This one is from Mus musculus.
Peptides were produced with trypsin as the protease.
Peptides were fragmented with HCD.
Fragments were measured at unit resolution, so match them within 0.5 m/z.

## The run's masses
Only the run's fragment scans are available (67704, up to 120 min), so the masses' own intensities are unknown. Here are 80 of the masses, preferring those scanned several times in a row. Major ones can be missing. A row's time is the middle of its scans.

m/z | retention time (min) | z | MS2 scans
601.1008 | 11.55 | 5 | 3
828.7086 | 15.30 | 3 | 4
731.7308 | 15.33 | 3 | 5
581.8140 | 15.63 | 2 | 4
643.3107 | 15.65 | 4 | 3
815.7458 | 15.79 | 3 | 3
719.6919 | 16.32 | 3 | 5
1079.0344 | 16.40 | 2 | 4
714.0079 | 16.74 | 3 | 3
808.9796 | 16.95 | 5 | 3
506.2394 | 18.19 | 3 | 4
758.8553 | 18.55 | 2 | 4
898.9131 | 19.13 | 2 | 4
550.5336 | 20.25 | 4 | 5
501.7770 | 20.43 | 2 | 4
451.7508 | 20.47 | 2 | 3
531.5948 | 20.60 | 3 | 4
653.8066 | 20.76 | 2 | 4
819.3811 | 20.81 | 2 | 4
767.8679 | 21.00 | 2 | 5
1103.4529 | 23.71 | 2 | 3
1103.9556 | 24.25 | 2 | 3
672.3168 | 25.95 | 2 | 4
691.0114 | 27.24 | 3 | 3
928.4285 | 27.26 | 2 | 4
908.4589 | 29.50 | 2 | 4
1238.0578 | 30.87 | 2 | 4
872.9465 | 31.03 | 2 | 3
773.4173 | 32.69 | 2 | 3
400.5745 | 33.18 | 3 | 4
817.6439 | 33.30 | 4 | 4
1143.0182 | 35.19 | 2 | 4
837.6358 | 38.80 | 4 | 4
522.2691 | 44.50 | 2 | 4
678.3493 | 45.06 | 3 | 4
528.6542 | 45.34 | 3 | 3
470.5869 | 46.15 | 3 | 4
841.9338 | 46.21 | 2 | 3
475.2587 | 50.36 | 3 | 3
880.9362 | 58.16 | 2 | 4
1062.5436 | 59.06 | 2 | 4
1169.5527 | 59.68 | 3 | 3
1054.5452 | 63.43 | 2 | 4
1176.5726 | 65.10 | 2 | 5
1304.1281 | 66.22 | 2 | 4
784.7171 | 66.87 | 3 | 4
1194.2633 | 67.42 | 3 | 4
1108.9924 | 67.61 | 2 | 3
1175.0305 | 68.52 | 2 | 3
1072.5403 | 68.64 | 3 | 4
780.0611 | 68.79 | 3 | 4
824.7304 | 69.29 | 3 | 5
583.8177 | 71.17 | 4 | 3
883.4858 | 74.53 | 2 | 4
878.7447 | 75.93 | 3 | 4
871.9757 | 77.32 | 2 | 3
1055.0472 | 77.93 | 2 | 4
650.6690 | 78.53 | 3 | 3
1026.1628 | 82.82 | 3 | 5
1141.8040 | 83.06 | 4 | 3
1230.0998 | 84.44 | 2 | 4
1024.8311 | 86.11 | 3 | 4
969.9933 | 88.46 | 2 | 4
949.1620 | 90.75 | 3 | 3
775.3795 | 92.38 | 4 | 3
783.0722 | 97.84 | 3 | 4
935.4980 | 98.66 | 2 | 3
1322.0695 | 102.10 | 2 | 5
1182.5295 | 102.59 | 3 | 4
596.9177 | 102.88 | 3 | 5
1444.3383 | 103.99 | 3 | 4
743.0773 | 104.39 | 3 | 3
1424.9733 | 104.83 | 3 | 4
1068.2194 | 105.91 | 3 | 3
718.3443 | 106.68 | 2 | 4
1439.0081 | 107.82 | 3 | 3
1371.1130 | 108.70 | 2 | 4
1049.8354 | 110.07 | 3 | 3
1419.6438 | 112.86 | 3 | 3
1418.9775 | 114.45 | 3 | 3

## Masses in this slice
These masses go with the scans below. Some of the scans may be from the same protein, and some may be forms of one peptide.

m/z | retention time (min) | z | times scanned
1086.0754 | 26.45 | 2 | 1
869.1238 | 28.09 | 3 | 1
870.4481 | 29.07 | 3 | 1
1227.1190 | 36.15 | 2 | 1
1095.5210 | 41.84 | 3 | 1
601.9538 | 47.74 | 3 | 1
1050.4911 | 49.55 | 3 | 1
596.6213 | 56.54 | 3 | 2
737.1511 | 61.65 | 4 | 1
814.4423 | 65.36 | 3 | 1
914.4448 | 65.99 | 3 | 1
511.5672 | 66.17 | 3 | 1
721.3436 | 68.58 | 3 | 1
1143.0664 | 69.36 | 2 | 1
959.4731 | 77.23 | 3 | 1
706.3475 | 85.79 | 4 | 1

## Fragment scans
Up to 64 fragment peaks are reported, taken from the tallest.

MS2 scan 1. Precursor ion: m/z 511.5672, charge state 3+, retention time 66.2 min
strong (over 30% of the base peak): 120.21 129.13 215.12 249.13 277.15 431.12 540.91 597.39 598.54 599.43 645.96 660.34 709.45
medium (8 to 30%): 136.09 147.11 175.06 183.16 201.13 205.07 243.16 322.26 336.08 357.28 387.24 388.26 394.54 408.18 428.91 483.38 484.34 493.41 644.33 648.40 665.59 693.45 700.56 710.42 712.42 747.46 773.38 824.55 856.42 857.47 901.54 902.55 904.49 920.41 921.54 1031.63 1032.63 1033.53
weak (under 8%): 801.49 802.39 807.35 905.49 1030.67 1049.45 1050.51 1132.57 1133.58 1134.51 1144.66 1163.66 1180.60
Interpretation: not identified

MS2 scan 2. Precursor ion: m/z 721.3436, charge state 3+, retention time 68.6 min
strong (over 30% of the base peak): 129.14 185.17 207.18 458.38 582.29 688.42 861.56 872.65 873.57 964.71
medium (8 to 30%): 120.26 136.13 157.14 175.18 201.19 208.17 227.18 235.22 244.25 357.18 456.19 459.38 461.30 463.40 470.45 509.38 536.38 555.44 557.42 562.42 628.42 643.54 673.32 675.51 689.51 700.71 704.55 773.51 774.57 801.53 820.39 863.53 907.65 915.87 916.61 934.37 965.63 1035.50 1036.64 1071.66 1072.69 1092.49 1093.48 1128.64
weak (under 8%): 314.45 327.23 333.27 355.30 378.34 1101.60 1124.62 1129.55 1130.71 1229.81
Interpretation: SFPSPTQCSHCTS[-18.0106]LM[+15.9949]VGLIR
P(correct): 30%
Other contenders: SFPSPTQCS[-18.0106]HCTSLM[+15.9949]VGLIR (confidence 25%); SFPSPTQCSHCT[-18.0106]SLM[+15.9949]VGLIR (confidence 20%); SFPSPTQCSH[+15.9949]CTS[-18.0106]LMVGLIR (confidence 5%)
Labelled peaks for the leading candidate:
| m/z | ion |
|---|---|
| 120.26 | imm(F) |
| 157.14 | y_1-H2O |
| 175.18 | y_1 |
| 207.18 | a_2 |
| 235.22 | b_2 |
| 458.38 | y_4 |
| 459.38 | y_4 iso1 |
| 557.42 | y_5 |
| 582.29 | y_16^3+ |
| 643.54 | y_18^3+ |
| 673.32 | b_13^2+ |
| 704.55 | y_6 |
| 773.51 | y_14^2+ |
| 820.39 | a_8 |
| 872.65 | y_16^2+ |
| 915.87 | y_17^2+ |
| 964.71 | y_18^2+ |

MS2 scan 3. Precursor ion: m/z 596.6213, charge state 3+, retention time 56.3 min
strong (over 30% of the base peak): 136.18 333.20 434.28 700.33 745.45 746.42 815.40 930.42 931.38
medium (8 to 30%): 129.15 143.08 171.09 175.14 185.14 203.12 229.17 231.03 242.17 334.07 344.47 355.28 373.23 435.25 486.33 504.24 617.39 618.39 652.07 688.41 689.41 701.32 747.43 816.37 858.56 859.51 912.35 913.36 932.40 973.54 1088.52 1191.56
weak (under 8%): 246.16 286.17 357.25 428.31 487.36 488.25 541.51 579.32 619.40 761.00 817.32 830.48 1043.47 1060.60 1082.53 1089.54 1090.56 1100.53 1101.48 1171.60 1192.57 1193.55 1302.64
Interpretation: KLLMMAGIDDCYTSAR
P(correct): 99%
Labelled peaks:
| m/z | ion |
|---|---|
| 136.18 | imm(Y) |
| 175.14 | y_1 |
| 229.17 | y_2-NH3 |
| 242.17 | b_2 |
| 246.16 | y_2 |
| 333.20 | y_3 |
| 355.28 | b_3 |
| 373.23 | b_7^2+ |
| 434.28 | y_4 |
| 435.25 | y_4 iso1 |
| 486.33 | b_4 |
| 579.32 | y_5-H2O |
| 617.39 | b_5 |
| 618.39 | b_5 iso1 |
| 652.07 | y_12^2+ |
| 688.41 | b_6 |
| 689.41 | b_6 iso1 |
| 700.33 | y_6 |
| 701.32 | y_6 iso1 |
| 745.45 | b_7 |
| 746.42 | b_7 iso1 |
| 815.40 | y_7 |
| 816.37 | y_7 iso1 |
| 830.48 | y_15^2+ |
| 858.56 | b_8 |
| 859.51 | b_8 iso1 |
| 912.35 | y_8-H2O |
| 913.36 | y_8-H2O iso1 |
| 930.42 | y_8 |
| 931.38 | y_8 iso1 |
| 973.54 | b_9 |
| 1043.47 | y_9 |
| 1082.53 | y_10-H2O |
| 1088.52 | b_10 |
| 1089.54 | b_10 iso1 |
| 1100.53 | y_10 |
| 1101.48 | y_10 iso1 |
| 1171.60 | y_11 |
| 1191.56 | b_11 |
| 1192.57 | b_11 iso1 |
| 1302.64 | y_12 |

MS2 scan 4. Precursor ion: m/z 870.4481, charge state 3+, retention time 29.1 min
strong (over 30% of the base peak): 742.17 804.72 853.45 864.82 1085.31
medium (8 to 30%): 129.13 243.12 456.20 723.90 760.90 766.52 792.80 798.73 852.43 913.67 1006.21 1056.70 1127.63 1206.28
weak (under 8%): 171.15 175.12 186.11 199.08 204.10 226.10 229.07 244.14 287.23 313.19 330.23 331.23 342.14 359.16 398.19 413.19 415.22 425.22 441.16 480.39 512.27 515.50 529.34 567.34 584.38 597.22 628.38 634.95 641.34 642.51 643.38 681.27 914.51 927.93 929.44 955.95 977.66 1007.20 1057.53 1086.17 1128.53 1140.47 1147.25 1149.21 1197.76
Interpretation: VVNQGTGKDLDPNNVVIEQEERR
P(correct): 99%
Labelled peaks:
| m/z | ion |
|---|---|
| 171.15 | a_2 |
| 175.12 | y_1 |
| 199.08 | b_2 |
| 331.23 | y_2 |
| 441.16 | b_4 |
| 723.90 | y_19^3+ |
| 742.17 | y_12^2+ |
| 766.52 | b_8-H2O or y_20^3+ |
| 804.72 | y_21^3+ |
| 864.82 | precursor-H2O^3+ |
| 913.67 | y_15^2+ |
| 977.66 | y_16^2+ |
| 1006.21 | y_17^2+ |
| 1056.70 | y_18^2+ |
| 1085.31 | y_19^2+ |
| 1127.63 | b_11 |
| 1128.53 | b_11 iso1 |
| 1149.21 | y_20^2+ |
| 1206.28 | y_21^2+ |

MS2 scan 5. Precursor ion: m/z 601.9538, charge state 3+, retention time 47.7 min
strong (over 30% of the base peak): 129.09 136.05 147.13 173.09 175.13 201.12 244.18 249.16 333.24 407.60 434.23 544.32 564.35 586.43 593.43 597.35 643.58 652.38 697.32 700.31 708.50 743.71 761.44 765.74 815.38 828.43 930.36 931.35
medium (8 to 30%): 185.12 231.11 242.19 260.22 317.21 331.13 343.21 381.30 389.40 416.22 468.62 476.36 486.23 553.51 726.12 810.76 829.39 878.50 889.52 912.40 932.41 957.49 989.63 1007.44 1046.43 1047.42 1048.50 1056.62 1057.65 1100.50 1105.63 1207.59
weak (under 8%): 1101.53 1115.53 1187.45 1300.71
Compared with scan 3, this peptide measures about 16.00 Da heavier. Recurring here: that scan's b_2, y_1, y_3, y_4, y_6, y_7, y_8 and y_10. Shifted by that mass, divided by the ion's charge: scan 3's b_7 to 761.44, b_7^2+ to 381.30, b_9 to 989.63, b_11 to 1207.59.
Interpretation: KLLMM[+15.9949]AGIDDCYTSAR
P(correct): 80%
Other contenders: KLLM[+15.9949]MAGIDDCYTSAR (confidence 20%)
Labelled peaks for the leading candidate:
| m/z | ion |
|---|---|
| 136.05 | imm(Y) |
| 175.13 | y_1 |
| 242.19 | b_2 |
| 317.21 | b_5^2+ |
| 333.24 | y_3 |
| 381.30 | b_7^2+ |
| 416.22 | y_4-H2O |
| 434.23 | y_4 |
| 486.23 | b_4 or b_9-H2O^2+ |
| 586.43 | y_11^2+ |
| 597.35 | y_5 |
| 700.31 | y_6 |
| 761.44 | b_7 |
| 815.38 | y_7 |
| 912.40 | y_8-H2O |
| 930.36 | y_8 |
| 931.35 | y_8 iso1 |
| 989.63 | b_9 |
| 1100.50 | y_10 |
| 1101.53 | y_10 iso1 |
| 1207.59 | b_11 |
| 1300.71 | y_12-H2O |

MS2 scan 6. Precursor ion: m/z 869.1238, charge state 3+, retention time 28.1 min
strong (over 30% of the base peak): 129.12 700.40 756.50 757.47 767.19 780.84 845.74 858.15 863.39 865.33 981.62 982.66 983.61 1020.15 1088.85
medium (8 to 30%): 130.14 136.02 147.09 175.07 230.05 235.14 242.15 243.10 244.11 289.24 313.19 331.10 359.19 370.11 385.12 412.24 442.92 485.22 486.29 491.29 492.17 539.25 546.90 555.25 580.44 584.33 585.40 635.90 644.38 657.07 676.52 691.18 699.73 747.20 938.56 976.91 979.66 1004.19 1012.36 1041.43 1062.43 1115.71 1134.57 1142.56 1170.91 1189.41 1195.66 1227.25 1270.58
Interpretation: TQTVHSTYSHQQLIPHVYPVAAK
P(correct): 99%
Labelled peaks:
| m/z | ion |
|---|---|
| 129.12 | y_1-H2O |
| 136.02 | imm(Y) |
| 147.09 | y_1 |
| 230.05 | b_2 |
| 289.24 | y_3 |
| 313.19 | b_3-H2O |
| 331.10 | b_3 |
| 370.11 | y_4-H2O |
| 412.24 | b_4-H2O |
| 442.92 | y_8^2+ |
| 485.22 | y_5 |
| 491.29 | y_9^2+ |
| 635.90 | b_11^2+ |
| 699.73 | b_12^2+ |
| 747.20 | y_7 or b_13-H2O^2+ |
| 756.50 | b_13^2+ |
| 863.39 | precursor-H2O^3+ |
| 976.91 | y_17^2+ |
| 979.66 | b_17^2+ |
| 981.62 | y_9 |
| 982.66 | y_9 iso1 |
| 1020.15 | y_18^2+ |
| 1088.85 | y_19^2+ |
| 1142.56 | b_10 |
| 1270.58 | b_11 |

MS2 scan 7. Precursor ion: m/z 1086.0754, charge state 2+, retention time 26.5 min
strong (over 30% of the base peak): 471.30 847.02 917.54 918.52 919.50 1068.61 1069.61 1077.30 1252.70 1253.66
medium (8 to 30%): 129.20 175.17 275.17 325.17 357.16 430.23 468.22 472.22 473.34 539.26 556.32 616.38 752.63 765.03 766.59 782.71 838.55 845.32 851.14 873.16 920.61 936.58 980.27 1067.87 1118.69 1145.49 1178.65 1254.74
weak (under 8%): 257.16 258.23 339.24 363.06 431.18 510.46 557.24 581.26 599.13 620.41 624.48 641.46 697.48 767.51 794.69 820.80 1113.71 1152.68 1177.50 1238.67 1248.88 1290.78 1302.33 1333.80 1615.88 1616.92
Interpretation: VKEAQPGQSQVSYQGLPVQK
P(correct): 99%
Labelled peaks:
| m/z | ion |
|---|---|
| 129.20 | y_1-H2O |
| 257.16 | y_2-H2O |
| 258.23 | y_2-NH3 |
| 275.17 | y_2 |
| 339.24 | b_3-H2O |
| 357.16 | b_3 |
| 471.30 | y_4 |
| 472.22 | y_4 iso1 |
| 539.26 | b_5-NH3 |
| 556.32 | b_5 |
| 557.24 | b_5 iso1 |
| 620.41 | b_12^2+ |
| 641.46 | y_6 |
| 838.55 | b_8 |
| 851.14 | b_16^2+ |
| 1077.30 | precursor-H2O^2+ |
| 1118.69 | y_10 |
| 1152.68 | b_11 |
| 1333.80 | y_12 |
| 1615.88 | y_15 |
| 1616.92 | y_15 iso1 |

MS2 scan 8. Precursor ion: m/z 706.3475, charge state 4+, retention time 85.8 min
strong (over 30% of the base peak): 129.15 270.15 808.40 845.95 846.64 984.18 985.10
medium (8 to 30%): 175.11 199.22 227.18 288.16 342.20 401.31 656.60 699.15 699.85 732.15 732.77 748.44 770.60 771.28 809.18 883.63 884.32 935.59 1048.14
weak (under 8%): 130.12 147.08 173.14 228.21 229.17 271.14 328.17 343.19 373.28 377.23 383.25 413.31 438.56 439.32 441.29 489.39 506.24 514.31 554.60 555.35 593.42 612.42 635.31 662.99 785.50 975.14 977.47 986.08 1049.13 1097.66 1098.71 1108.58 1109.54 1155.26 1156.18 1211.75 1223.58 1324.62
Interpretation: SSILLDVKPWDDETDMTKLEECVR
P(correct): 99%
Labelled peaks:
| m/z | ion |
|---|---|
| 147.08 | a_2 |
| 175.11 | y_1 or b_2 |
| 270.15 | b_3-H2O |
| 288.16 | b_3 |
| 373.28 | a_4 |
| 377.23 | y_3 |
| 383.25 | b_4-H2O |
| 401.31 | b_4 |
| 506.24 | y_4 |
| 514.31 | b_5 |
| 635.31 | y_5 |
| 656.60 | y_16^3+ |
| 662.99 | y_11^2+ |
| 699.15 | y_17^3+ |
| 732.15 | y_18^3+ |
| 748.44 | y_6 |
| 770.60 | y_19^3+ |
| 808.40 | y_20^3+ |
| 845.95 | y_21^3+ |
| 883.63 | y_22^3+ or b_23^3+ |
| 935.59 | y_15^2+ or b_9-H2O |
| 977.47 | y_8 |
| 984.18 | y_16^2+ |
| 1048.14 | y_17^2+ |
| 1097.66 | y_18^2+ |
| 1108.58 | y_9 |
| 1109.54 | y_9 iso1 |
| 1155.26 | y_19^2+ |
| 1211.75 | y_20^2+ |

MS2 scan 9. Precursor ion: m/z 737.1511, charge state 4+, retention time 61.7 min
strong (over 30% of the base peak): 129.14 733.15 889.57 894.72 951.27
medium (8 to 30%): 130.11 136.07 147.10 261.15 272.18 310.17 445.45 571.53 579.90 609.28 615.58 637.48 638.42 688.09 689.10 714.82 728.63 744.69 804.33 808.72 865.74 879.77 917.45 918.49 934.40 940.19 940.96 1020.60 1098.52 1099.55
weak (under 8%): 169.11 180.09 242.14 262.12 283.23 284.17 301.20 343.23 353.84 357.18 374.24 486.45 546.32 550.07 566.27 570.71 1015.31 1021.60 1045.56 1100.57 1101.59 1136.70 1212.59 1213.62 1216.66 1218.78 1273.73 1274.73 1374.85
Interpretation: KGDSSAEELKLATQLTGPVMPIRNVYK
P(correct): 99%
Labelled peaks:
| m/z | ion |
|---|---|
| 129.14 | y_1-H2O |
| 136.07 | imm(Y) |
| 147.10 | y_1 |
| 169.11 | b_2-NH3 |
| 283.23 | b_3-H2O |
| 284.17 | b_3-NH3 |
| 301.20 | b_3 |
| 310.17 | y_2 |
| 445.45 | y_7^2+ |
| 546.32 | b_6 |
| 579.90 | b_11^2+ |
| 615.58 | b_12^2+ |
| 637.48 | y_11^2+ |
| 688.09 | y_12^2+ |
| 714.82 | y_19^3+ |
| 744.69 | y_13^2+ |
| 804.33 | b_8 |
| 808.72 | y_14^2+ or b_23^3+ |
| 865.74 | b_17^2+ |
| 879.77 | b_25^3+ |
| 889.57 | y_7 |
| 894.72 | y_16^2+ |
| 917.45 | b_9 |
| 918.49 | b_9 iso1 |
| 940.19 | y_26^3+ |
| 951.27 | y_17^2+ |
| 1015.31 | y_18^2+ |
| 1020.60 | y_8 |
| 1021.60 | y_8 iso1 |
| 1045.56 | b_10 |
| 1216.66 | y_10 |
| 1273.73 | y_11 |
| 1374.85 | y_12 |

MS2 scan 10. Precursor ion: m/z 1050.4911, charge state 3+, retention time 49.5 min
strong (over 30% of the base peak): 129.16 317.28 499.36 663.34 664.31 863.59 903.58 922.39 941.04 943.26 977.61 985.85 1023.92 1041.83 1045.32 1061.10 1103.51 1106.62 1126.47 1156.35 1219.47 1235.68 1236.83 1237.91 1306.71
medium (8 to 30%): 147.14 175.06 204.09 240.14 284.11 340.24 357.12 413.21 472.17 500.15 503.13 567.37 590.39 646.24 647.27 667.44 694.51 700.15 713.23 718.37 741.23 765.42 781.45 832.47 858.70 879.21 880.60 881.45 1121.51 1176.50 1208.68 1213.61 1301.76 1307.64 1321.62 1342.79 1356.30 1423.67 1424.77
Interpretation: MSHSSSGSAALSPGEEAEQAETSSIQSSVLGK
P(correct): 90%
Labelled peaks:
| m/z | ion |
|---|---|
| 129.16 | y_1-H2O |
| 147.14 | y_1 |
| 204.09 | y_2 |
| 317.28 | y_3 |
| 590.39 | y_6 |
| 646.24 | a_7 |
| 718.37 | y_7 |
| 832.47 | b_9 |
| 858.70 | b_18^2+ |
| 922.39 | b_19^2+ |
| 1023.92 | y_20^2+ |
| 1103.51 | b_12 |
| 1106.62 | y_11 |
| 1235.68 | y_12 |
| 1236.83 | y_12 iso1 |
| 1301.76 | y_27-H2O^2+ |
| 1306.71 | y_13 |
| 1307.64 | y_13 iso1 |

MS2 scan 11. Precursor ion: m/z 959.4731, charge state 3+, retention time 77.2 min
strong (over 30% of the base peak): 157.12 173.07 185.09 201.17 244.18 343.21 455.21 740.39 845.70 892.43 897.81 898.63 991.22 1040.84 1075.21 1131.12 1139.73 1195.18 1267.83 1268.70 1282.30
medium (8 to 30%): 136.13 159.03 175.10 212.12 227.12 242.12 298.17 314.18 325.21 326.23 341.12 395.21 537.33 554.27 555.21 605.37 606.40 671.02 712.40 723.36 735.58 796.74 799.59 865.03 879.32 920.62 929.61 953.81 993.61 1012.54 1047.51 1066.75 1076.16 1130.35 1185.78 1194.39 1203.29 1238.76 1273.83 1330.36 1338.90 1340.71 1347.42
Interpretation: SLLSAQQYQEMEGNLHQLSNPLGYR
P(correct): 99%
Labelled peaks:
| m/z | ion |
|---|---|
| 136.13 | imm(Y) |
| 157.12 | y_1-H2O |
| 173.07 | a_2 |
| 175.10 | y_1 |
| 201.17 | b_2 |
| 314.18 | b_3 |
| 395.21 | y_3 |
| 605.37 | y_5 |
| 799.59 | y_14^2+ |
| 865.03 | y_15^2+ |
| 920.62 | y_16-H2O^2+ |
| 929.61 | y_16^2+ |
| 953.81 | precursor-H2O^3+ |
| 993.61 | y_17^2+ |
| 1047.51 | y_9 |
| 1075.21 | y_18^2+ |
| 1203.29 | y_20^2+ |
| 1238.76 | y_21^2+ |
| 1282.30 | y_22^2+ |
| 1338.90 | y_23^2+ |

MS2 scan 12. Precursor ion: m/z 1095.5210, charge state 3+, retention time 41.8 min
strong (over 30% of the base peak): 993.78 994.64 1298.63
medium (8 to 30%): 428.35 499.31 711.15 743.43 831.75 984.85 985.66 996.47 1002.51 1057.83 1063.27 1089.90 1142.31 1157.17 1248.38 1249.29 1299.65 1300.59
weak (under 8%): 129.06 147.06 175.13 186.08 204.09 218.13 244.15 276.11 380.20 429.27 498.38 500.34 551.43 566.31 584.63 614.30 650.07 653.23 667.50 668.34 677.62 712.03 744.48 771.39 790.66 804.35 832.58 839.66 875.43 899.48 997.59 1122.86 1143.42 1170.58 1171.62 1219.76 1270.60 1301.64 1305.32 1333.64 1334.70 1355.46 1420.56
Interpretation: AFTYHGHLQIHKRTHTGEKPYECDQCGK
P(correct): 70%
Labelled peaks:
| m/z | ion |
|---|---|
| 129.06 | y_1-H2O |
| 147.06 | y_1 |
| 186.08 | y_2-H2O |
| 204.09 | y_2 |
| 218.13 | y_4^2+ |
| 653.23 | y_6 |
| 899.48 | a_8 |
| 993.78 | b_17^2+ or b_25^3+ |
| 1057.83 | b_18^2+ |
| 1089.90 | precursor-H2O^3+ |

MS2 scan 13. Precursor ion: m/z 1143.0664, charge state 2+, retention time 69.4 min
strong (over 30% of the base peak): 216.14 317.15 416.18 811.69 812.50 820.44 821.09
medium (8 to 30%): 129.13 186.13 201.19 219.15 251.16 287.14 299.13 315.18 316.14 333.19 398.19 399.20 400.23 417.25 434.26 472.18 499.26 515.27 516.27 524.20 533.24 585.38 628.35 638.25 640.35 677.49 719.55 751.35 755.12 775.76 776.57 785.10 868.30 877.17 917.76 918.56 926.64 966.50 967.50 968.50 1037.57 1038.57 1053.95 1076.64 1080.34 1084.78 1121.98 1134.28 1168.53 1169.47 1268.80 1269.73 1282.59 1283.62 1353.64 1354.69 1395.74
Interpretation: IHSGENLTNAMNATNALVTNTV
P(correct): 99%
Labelled peaks:
| m/z | ion |
|---|---|
| 219.15 | y_2 |
| 251.16 | b_2 |
| 315.18 | y_3-H2O |
| 333.19 | y_3 |
| 434.26 | y_4 |
| 515.27 | y_5-H2O |
| 524.20 | b_5 |
| 533.24 | y_5 |
| 628.35 | y_6-H2O |
| 638.25 | b_6 |
| 677.49 | b_13^2+ |
| 751.35 | b_7 |
| 820.44 | b_16^2+ |
| 926.64 | b_18^2+ |
| 966.50 | b_9 |
| 967.50 | b_9 iso1 |
| 1037.57 | b_10 |
| 1038.57 | b_10 iso1 |
| 1134.28 | precursor-H2O^2+ |
| 1168.53 | b_11 |
| 1169.47 | b_11 iso1 |
| 1282.59 | b_12 |
| 1283.62 | b_12 iso1 |
| 1353.64 | b_13 |
| 1354.69 | b_13 iso1 |

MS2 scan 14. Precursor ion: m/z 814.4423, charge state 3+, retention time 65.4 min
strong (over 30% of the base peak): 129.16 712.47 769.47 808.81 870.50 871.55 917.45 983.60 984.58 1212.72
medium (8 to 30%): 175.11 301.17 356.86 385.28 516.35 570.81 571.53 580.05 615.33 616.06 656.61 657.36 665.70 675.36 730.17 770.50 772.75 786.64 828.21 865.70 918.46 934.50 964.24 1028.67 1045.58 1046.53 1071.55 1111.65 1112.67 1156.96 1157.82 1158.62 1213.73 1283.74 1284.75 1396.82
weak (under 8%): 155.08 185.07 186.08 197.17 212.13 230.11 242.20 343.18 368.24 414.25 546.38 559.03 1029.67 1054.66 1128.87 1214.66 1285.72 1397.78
Relative to scan 9, the neutral mass is about 504.27 Da lighter. Shared peaks include that scan's b_3, b_6, b_9, b_10, b_11^2+ and b_17^2+. Shifted by that mass: that scan's y_7 to 385.28 (y_3 here), y_8 to 516.35 (y_4 here), y_10 to 712.47 (y_6 here), y_11 to 769.47 (y_7 here), y_12 to 870.50 (y_8 here).
Interpretation: KGDSSAEELKLATQLTGPVMPIR
P(correct): 99%
Labelled peaks:
| m/z | ion |
|---|---|
| 175.11 | y_1 |
| 186.08 | b_2 |
| 301.17 | b_3 |
| 356.86 | y_6^2+ |
| 368.24 | y_3-NH3 |
| 385.28 | y_3 |
| 516.35 | y_4 |
| 546.38 | b_6 |
| 570.81 | b_11-H2O^2+ |
| 580.05 | b_11^2+ |
| 615.33 | y_5 or b_12^2+ |
| 665.70 | b_13^2+ |
| 675.36 | b_7 |
| 712.47 | y_6 |
| 730.17 | b_14^2+ |
| 769.47 | y_7 |
| 770.50 | y_7 iso1 |
| 786.64 | b_15^2+ |
| 808.81 | precursor-H2O^3+ |
| 828.21 | b_16-H2O^2+ |
| 865.70 | b_17^2+ |
| 870.50 | y_8 |
| 871.55 | y_8 iso1 |
| 917.45 | b_9 |
| 918.46 | b_9 iso1 |
| 983.60 | y_9 |
| 984.58 | y_9 iso1 |
| 1045.58 | b_10 |
| 1046.53 | b_10 iso1 |
| 1071.55 | y_20^2+ |
| 1111.65 | y_10 |
| 1112.67 | y_10 iso1 |
| 1128.87 | y_21^2+ |
| 1156.96 | y_22^2+ |
| 1212.72 | y_11 |
| 1213.73 | y_11 iso1 |
| 1283.74 | y_12 |
| 1284.75 | y_12 iso1 |
| 1396.82 | y_13 |
| 1397.78 | y_13 iso1 |

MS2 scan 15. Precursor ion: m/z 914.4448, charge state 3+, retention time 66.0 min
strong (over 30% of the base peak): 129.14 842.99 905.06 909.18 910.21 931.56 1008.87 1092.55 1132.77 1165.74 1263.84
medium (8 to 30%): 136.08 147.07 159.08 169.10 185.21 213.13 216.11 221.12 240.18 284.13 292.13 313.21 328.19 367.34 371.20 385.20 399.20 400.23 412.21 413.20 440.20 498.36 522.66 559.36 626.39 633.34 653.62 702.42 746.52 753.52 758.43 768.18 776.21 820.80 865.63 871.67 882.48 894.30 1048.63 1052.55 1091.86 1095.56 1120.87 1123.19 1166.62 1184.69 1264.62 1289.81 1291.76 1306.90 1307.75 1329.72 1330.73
Interpretation: KSPVFSDEDSDLDFDIGKLEQQTK
P(correct): 99%
Labelled peaks:
| m/z | ion |
|---|---|
| 129.14 | y_1-H2O |
| 147.07 | y_1 |
| 216.11 | b_2 |
| 313.21 | b_3 |
| 412.21 | b_4 |
| 559.36 | b_5 |
| 633.34 | y_5 |
| 746.52 | y_6 |
| 768.18 | y_13^2+ |
| 842.99 | y_22^3+ |
| 931.56 | y_8 |
| 1048.63 | y_18^2+ |
| 1091.86 | y_19^2+ |
| 1165.74 | y_20^2+ |
| 1263.84 | y_22^2+ |
| 1306.90 | y_11 or y_23^2+ |

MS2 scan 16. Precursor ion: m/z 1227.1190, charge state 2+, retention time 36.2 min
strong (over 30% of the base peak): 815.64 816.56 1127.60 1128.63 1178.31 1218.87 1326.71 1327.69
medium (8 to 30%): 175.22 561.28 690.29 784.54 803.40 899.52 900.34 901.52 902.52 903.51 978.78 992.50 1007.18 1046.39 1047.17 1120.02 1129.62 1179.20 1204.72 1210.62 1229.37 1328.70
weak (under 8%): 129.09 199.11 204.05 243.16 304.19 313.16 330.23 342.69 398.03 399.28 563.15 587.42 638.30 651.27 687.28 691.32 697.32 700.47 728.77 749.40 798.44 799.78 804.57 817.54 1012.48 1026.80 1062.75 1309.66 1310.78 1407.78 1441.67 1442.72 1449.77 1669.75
Against scan 4, this peptide measures about 156.10 Da lighter. The peaks in common include that scan's b_2, b_11 and y_1. Shifted by that mass, divided by the ion's charge: that scan's y_18^2+ to 978.78 (y_17^2+ here), y_19^2+ to 1007.18 (y_18^2+ here).
Interpretation: VVNQGTGKDLDPNNVVIEQEER
P(correct): 99%
Labelled peaks:
| m/z | ion |
|---|---|
| 175.22 | y_1 |
| 199.11 | b_2 |
| 304.19 | y_2 |
| 313.16 | b_3 |
| 561.28 | y_4 |
| 638.30 | b_7-H2O |
| 690.29 | y_5 |
| 691.32 | y_5 iso1 |
| 784.54 | b_8 |
| 803.40 | y_6 |
| 804.57 | y_6 iso1 |
| 899.52 | b_9 |
| 900.34 | b_9 iso1 |
| 902.52 | y_7 |
| 903.51 | y_7 iso1 |
| 978.78 | y_17^2+ |
| 1007.18 | y_18^2+ |
| 1012.48 | b_10 |
| 1127.60 | b_11 |
| 1128.63 | b_11 iso1 |
| 1309.66 | y_11-NH3 |
| 1310.78 | a_13 |
| 1326.71 | y_11 |
| 1327.69 | y_11 iso1 |
| 1441.67 | y_12 |
| 1442.72 | y_12 iso1 |
| 1669.75 | y_14 |

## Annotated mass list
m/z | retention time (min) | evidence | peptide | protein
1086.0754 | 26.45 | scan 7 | VKEAQPGQSQVSYQGLPVQK | Ltbp1
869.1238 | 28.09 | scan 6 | TQTVHSTYSHQQLIPHVYPVAAK | Ltbp1
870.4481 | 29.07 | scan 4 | VVNQGTGKDLDPNNVVIEQEERR | Zcchc17
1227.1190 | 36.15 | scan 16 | VVNQGTGKDLDPNNVVIEQEER | Zcchc17
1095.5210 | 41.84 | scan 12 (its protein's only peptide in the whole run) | AFTYHGHLQIHKRTHTGEKPYECDQCGK (uncertain) | Predicted gene, 35315 (A0A1B0GRI2), if the peptide is right (rests on one peptide)
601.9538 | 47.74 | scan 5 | KLLMM[+15.9949]AGIDDCYTSAR (site uncertain) | Rps2
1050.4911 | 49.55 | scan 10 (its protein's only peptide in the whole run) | MSHSSSGSAALSPGEEAEQAETSSIQSSVLGK | Supt20h (rests on one peptide)
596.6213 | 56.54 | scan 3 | KLLMMAGIDDCYTSAR | Rps2
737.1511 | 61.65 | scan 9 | KGDSSAEELKLATQLTGPVMPIRNVYK | Rpl13
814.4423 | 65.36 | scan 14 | KGDSSAEELKLATQLTGPVMPIR | Rpl13
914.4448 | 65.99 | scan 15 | KSPVFSDEDSDLDFDIGKLEQQTK | Mphosph10
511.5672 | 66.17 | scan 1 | no label | -
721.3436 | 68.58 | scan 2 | SFPSPTQCSHCTS[-18.0106]LM[+15.9949]VGLIR (only a guess) | Cdc42bpb, if the peptide is right
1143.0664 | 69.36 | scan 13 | IHSGENLTNAMNATNALVTNTV | Rex2
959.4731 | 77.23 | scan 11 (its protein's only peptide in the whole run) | SLLSAQQYQEMEGNLHQLSNPLGYR | Prickle2 (rests on one peptide)
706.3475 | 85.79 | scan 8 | SSILLDVKPWDDETDMTKLEECVR | Eef1b

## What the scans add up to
- Scans 4 and 16: 2 peptides of Zinc finger CCHC domain-containing protein 17 (Zcchc17, Q9ESX4). These scans cover residues 89-111 of its 241 residues.
- Scans 6 and 7: 2 peptides of Latent-transforming growth factor beta-binding protein 1 (Ltbp1, Q8CG19). These scans cover residues 503-545 of its 1712 residues.
- Scans 9 and 14: 2 peptides of Large ribosomal subunit protein eL13 (Rpl13, P47963). These scans cover residues 136-162 of its 211 residues.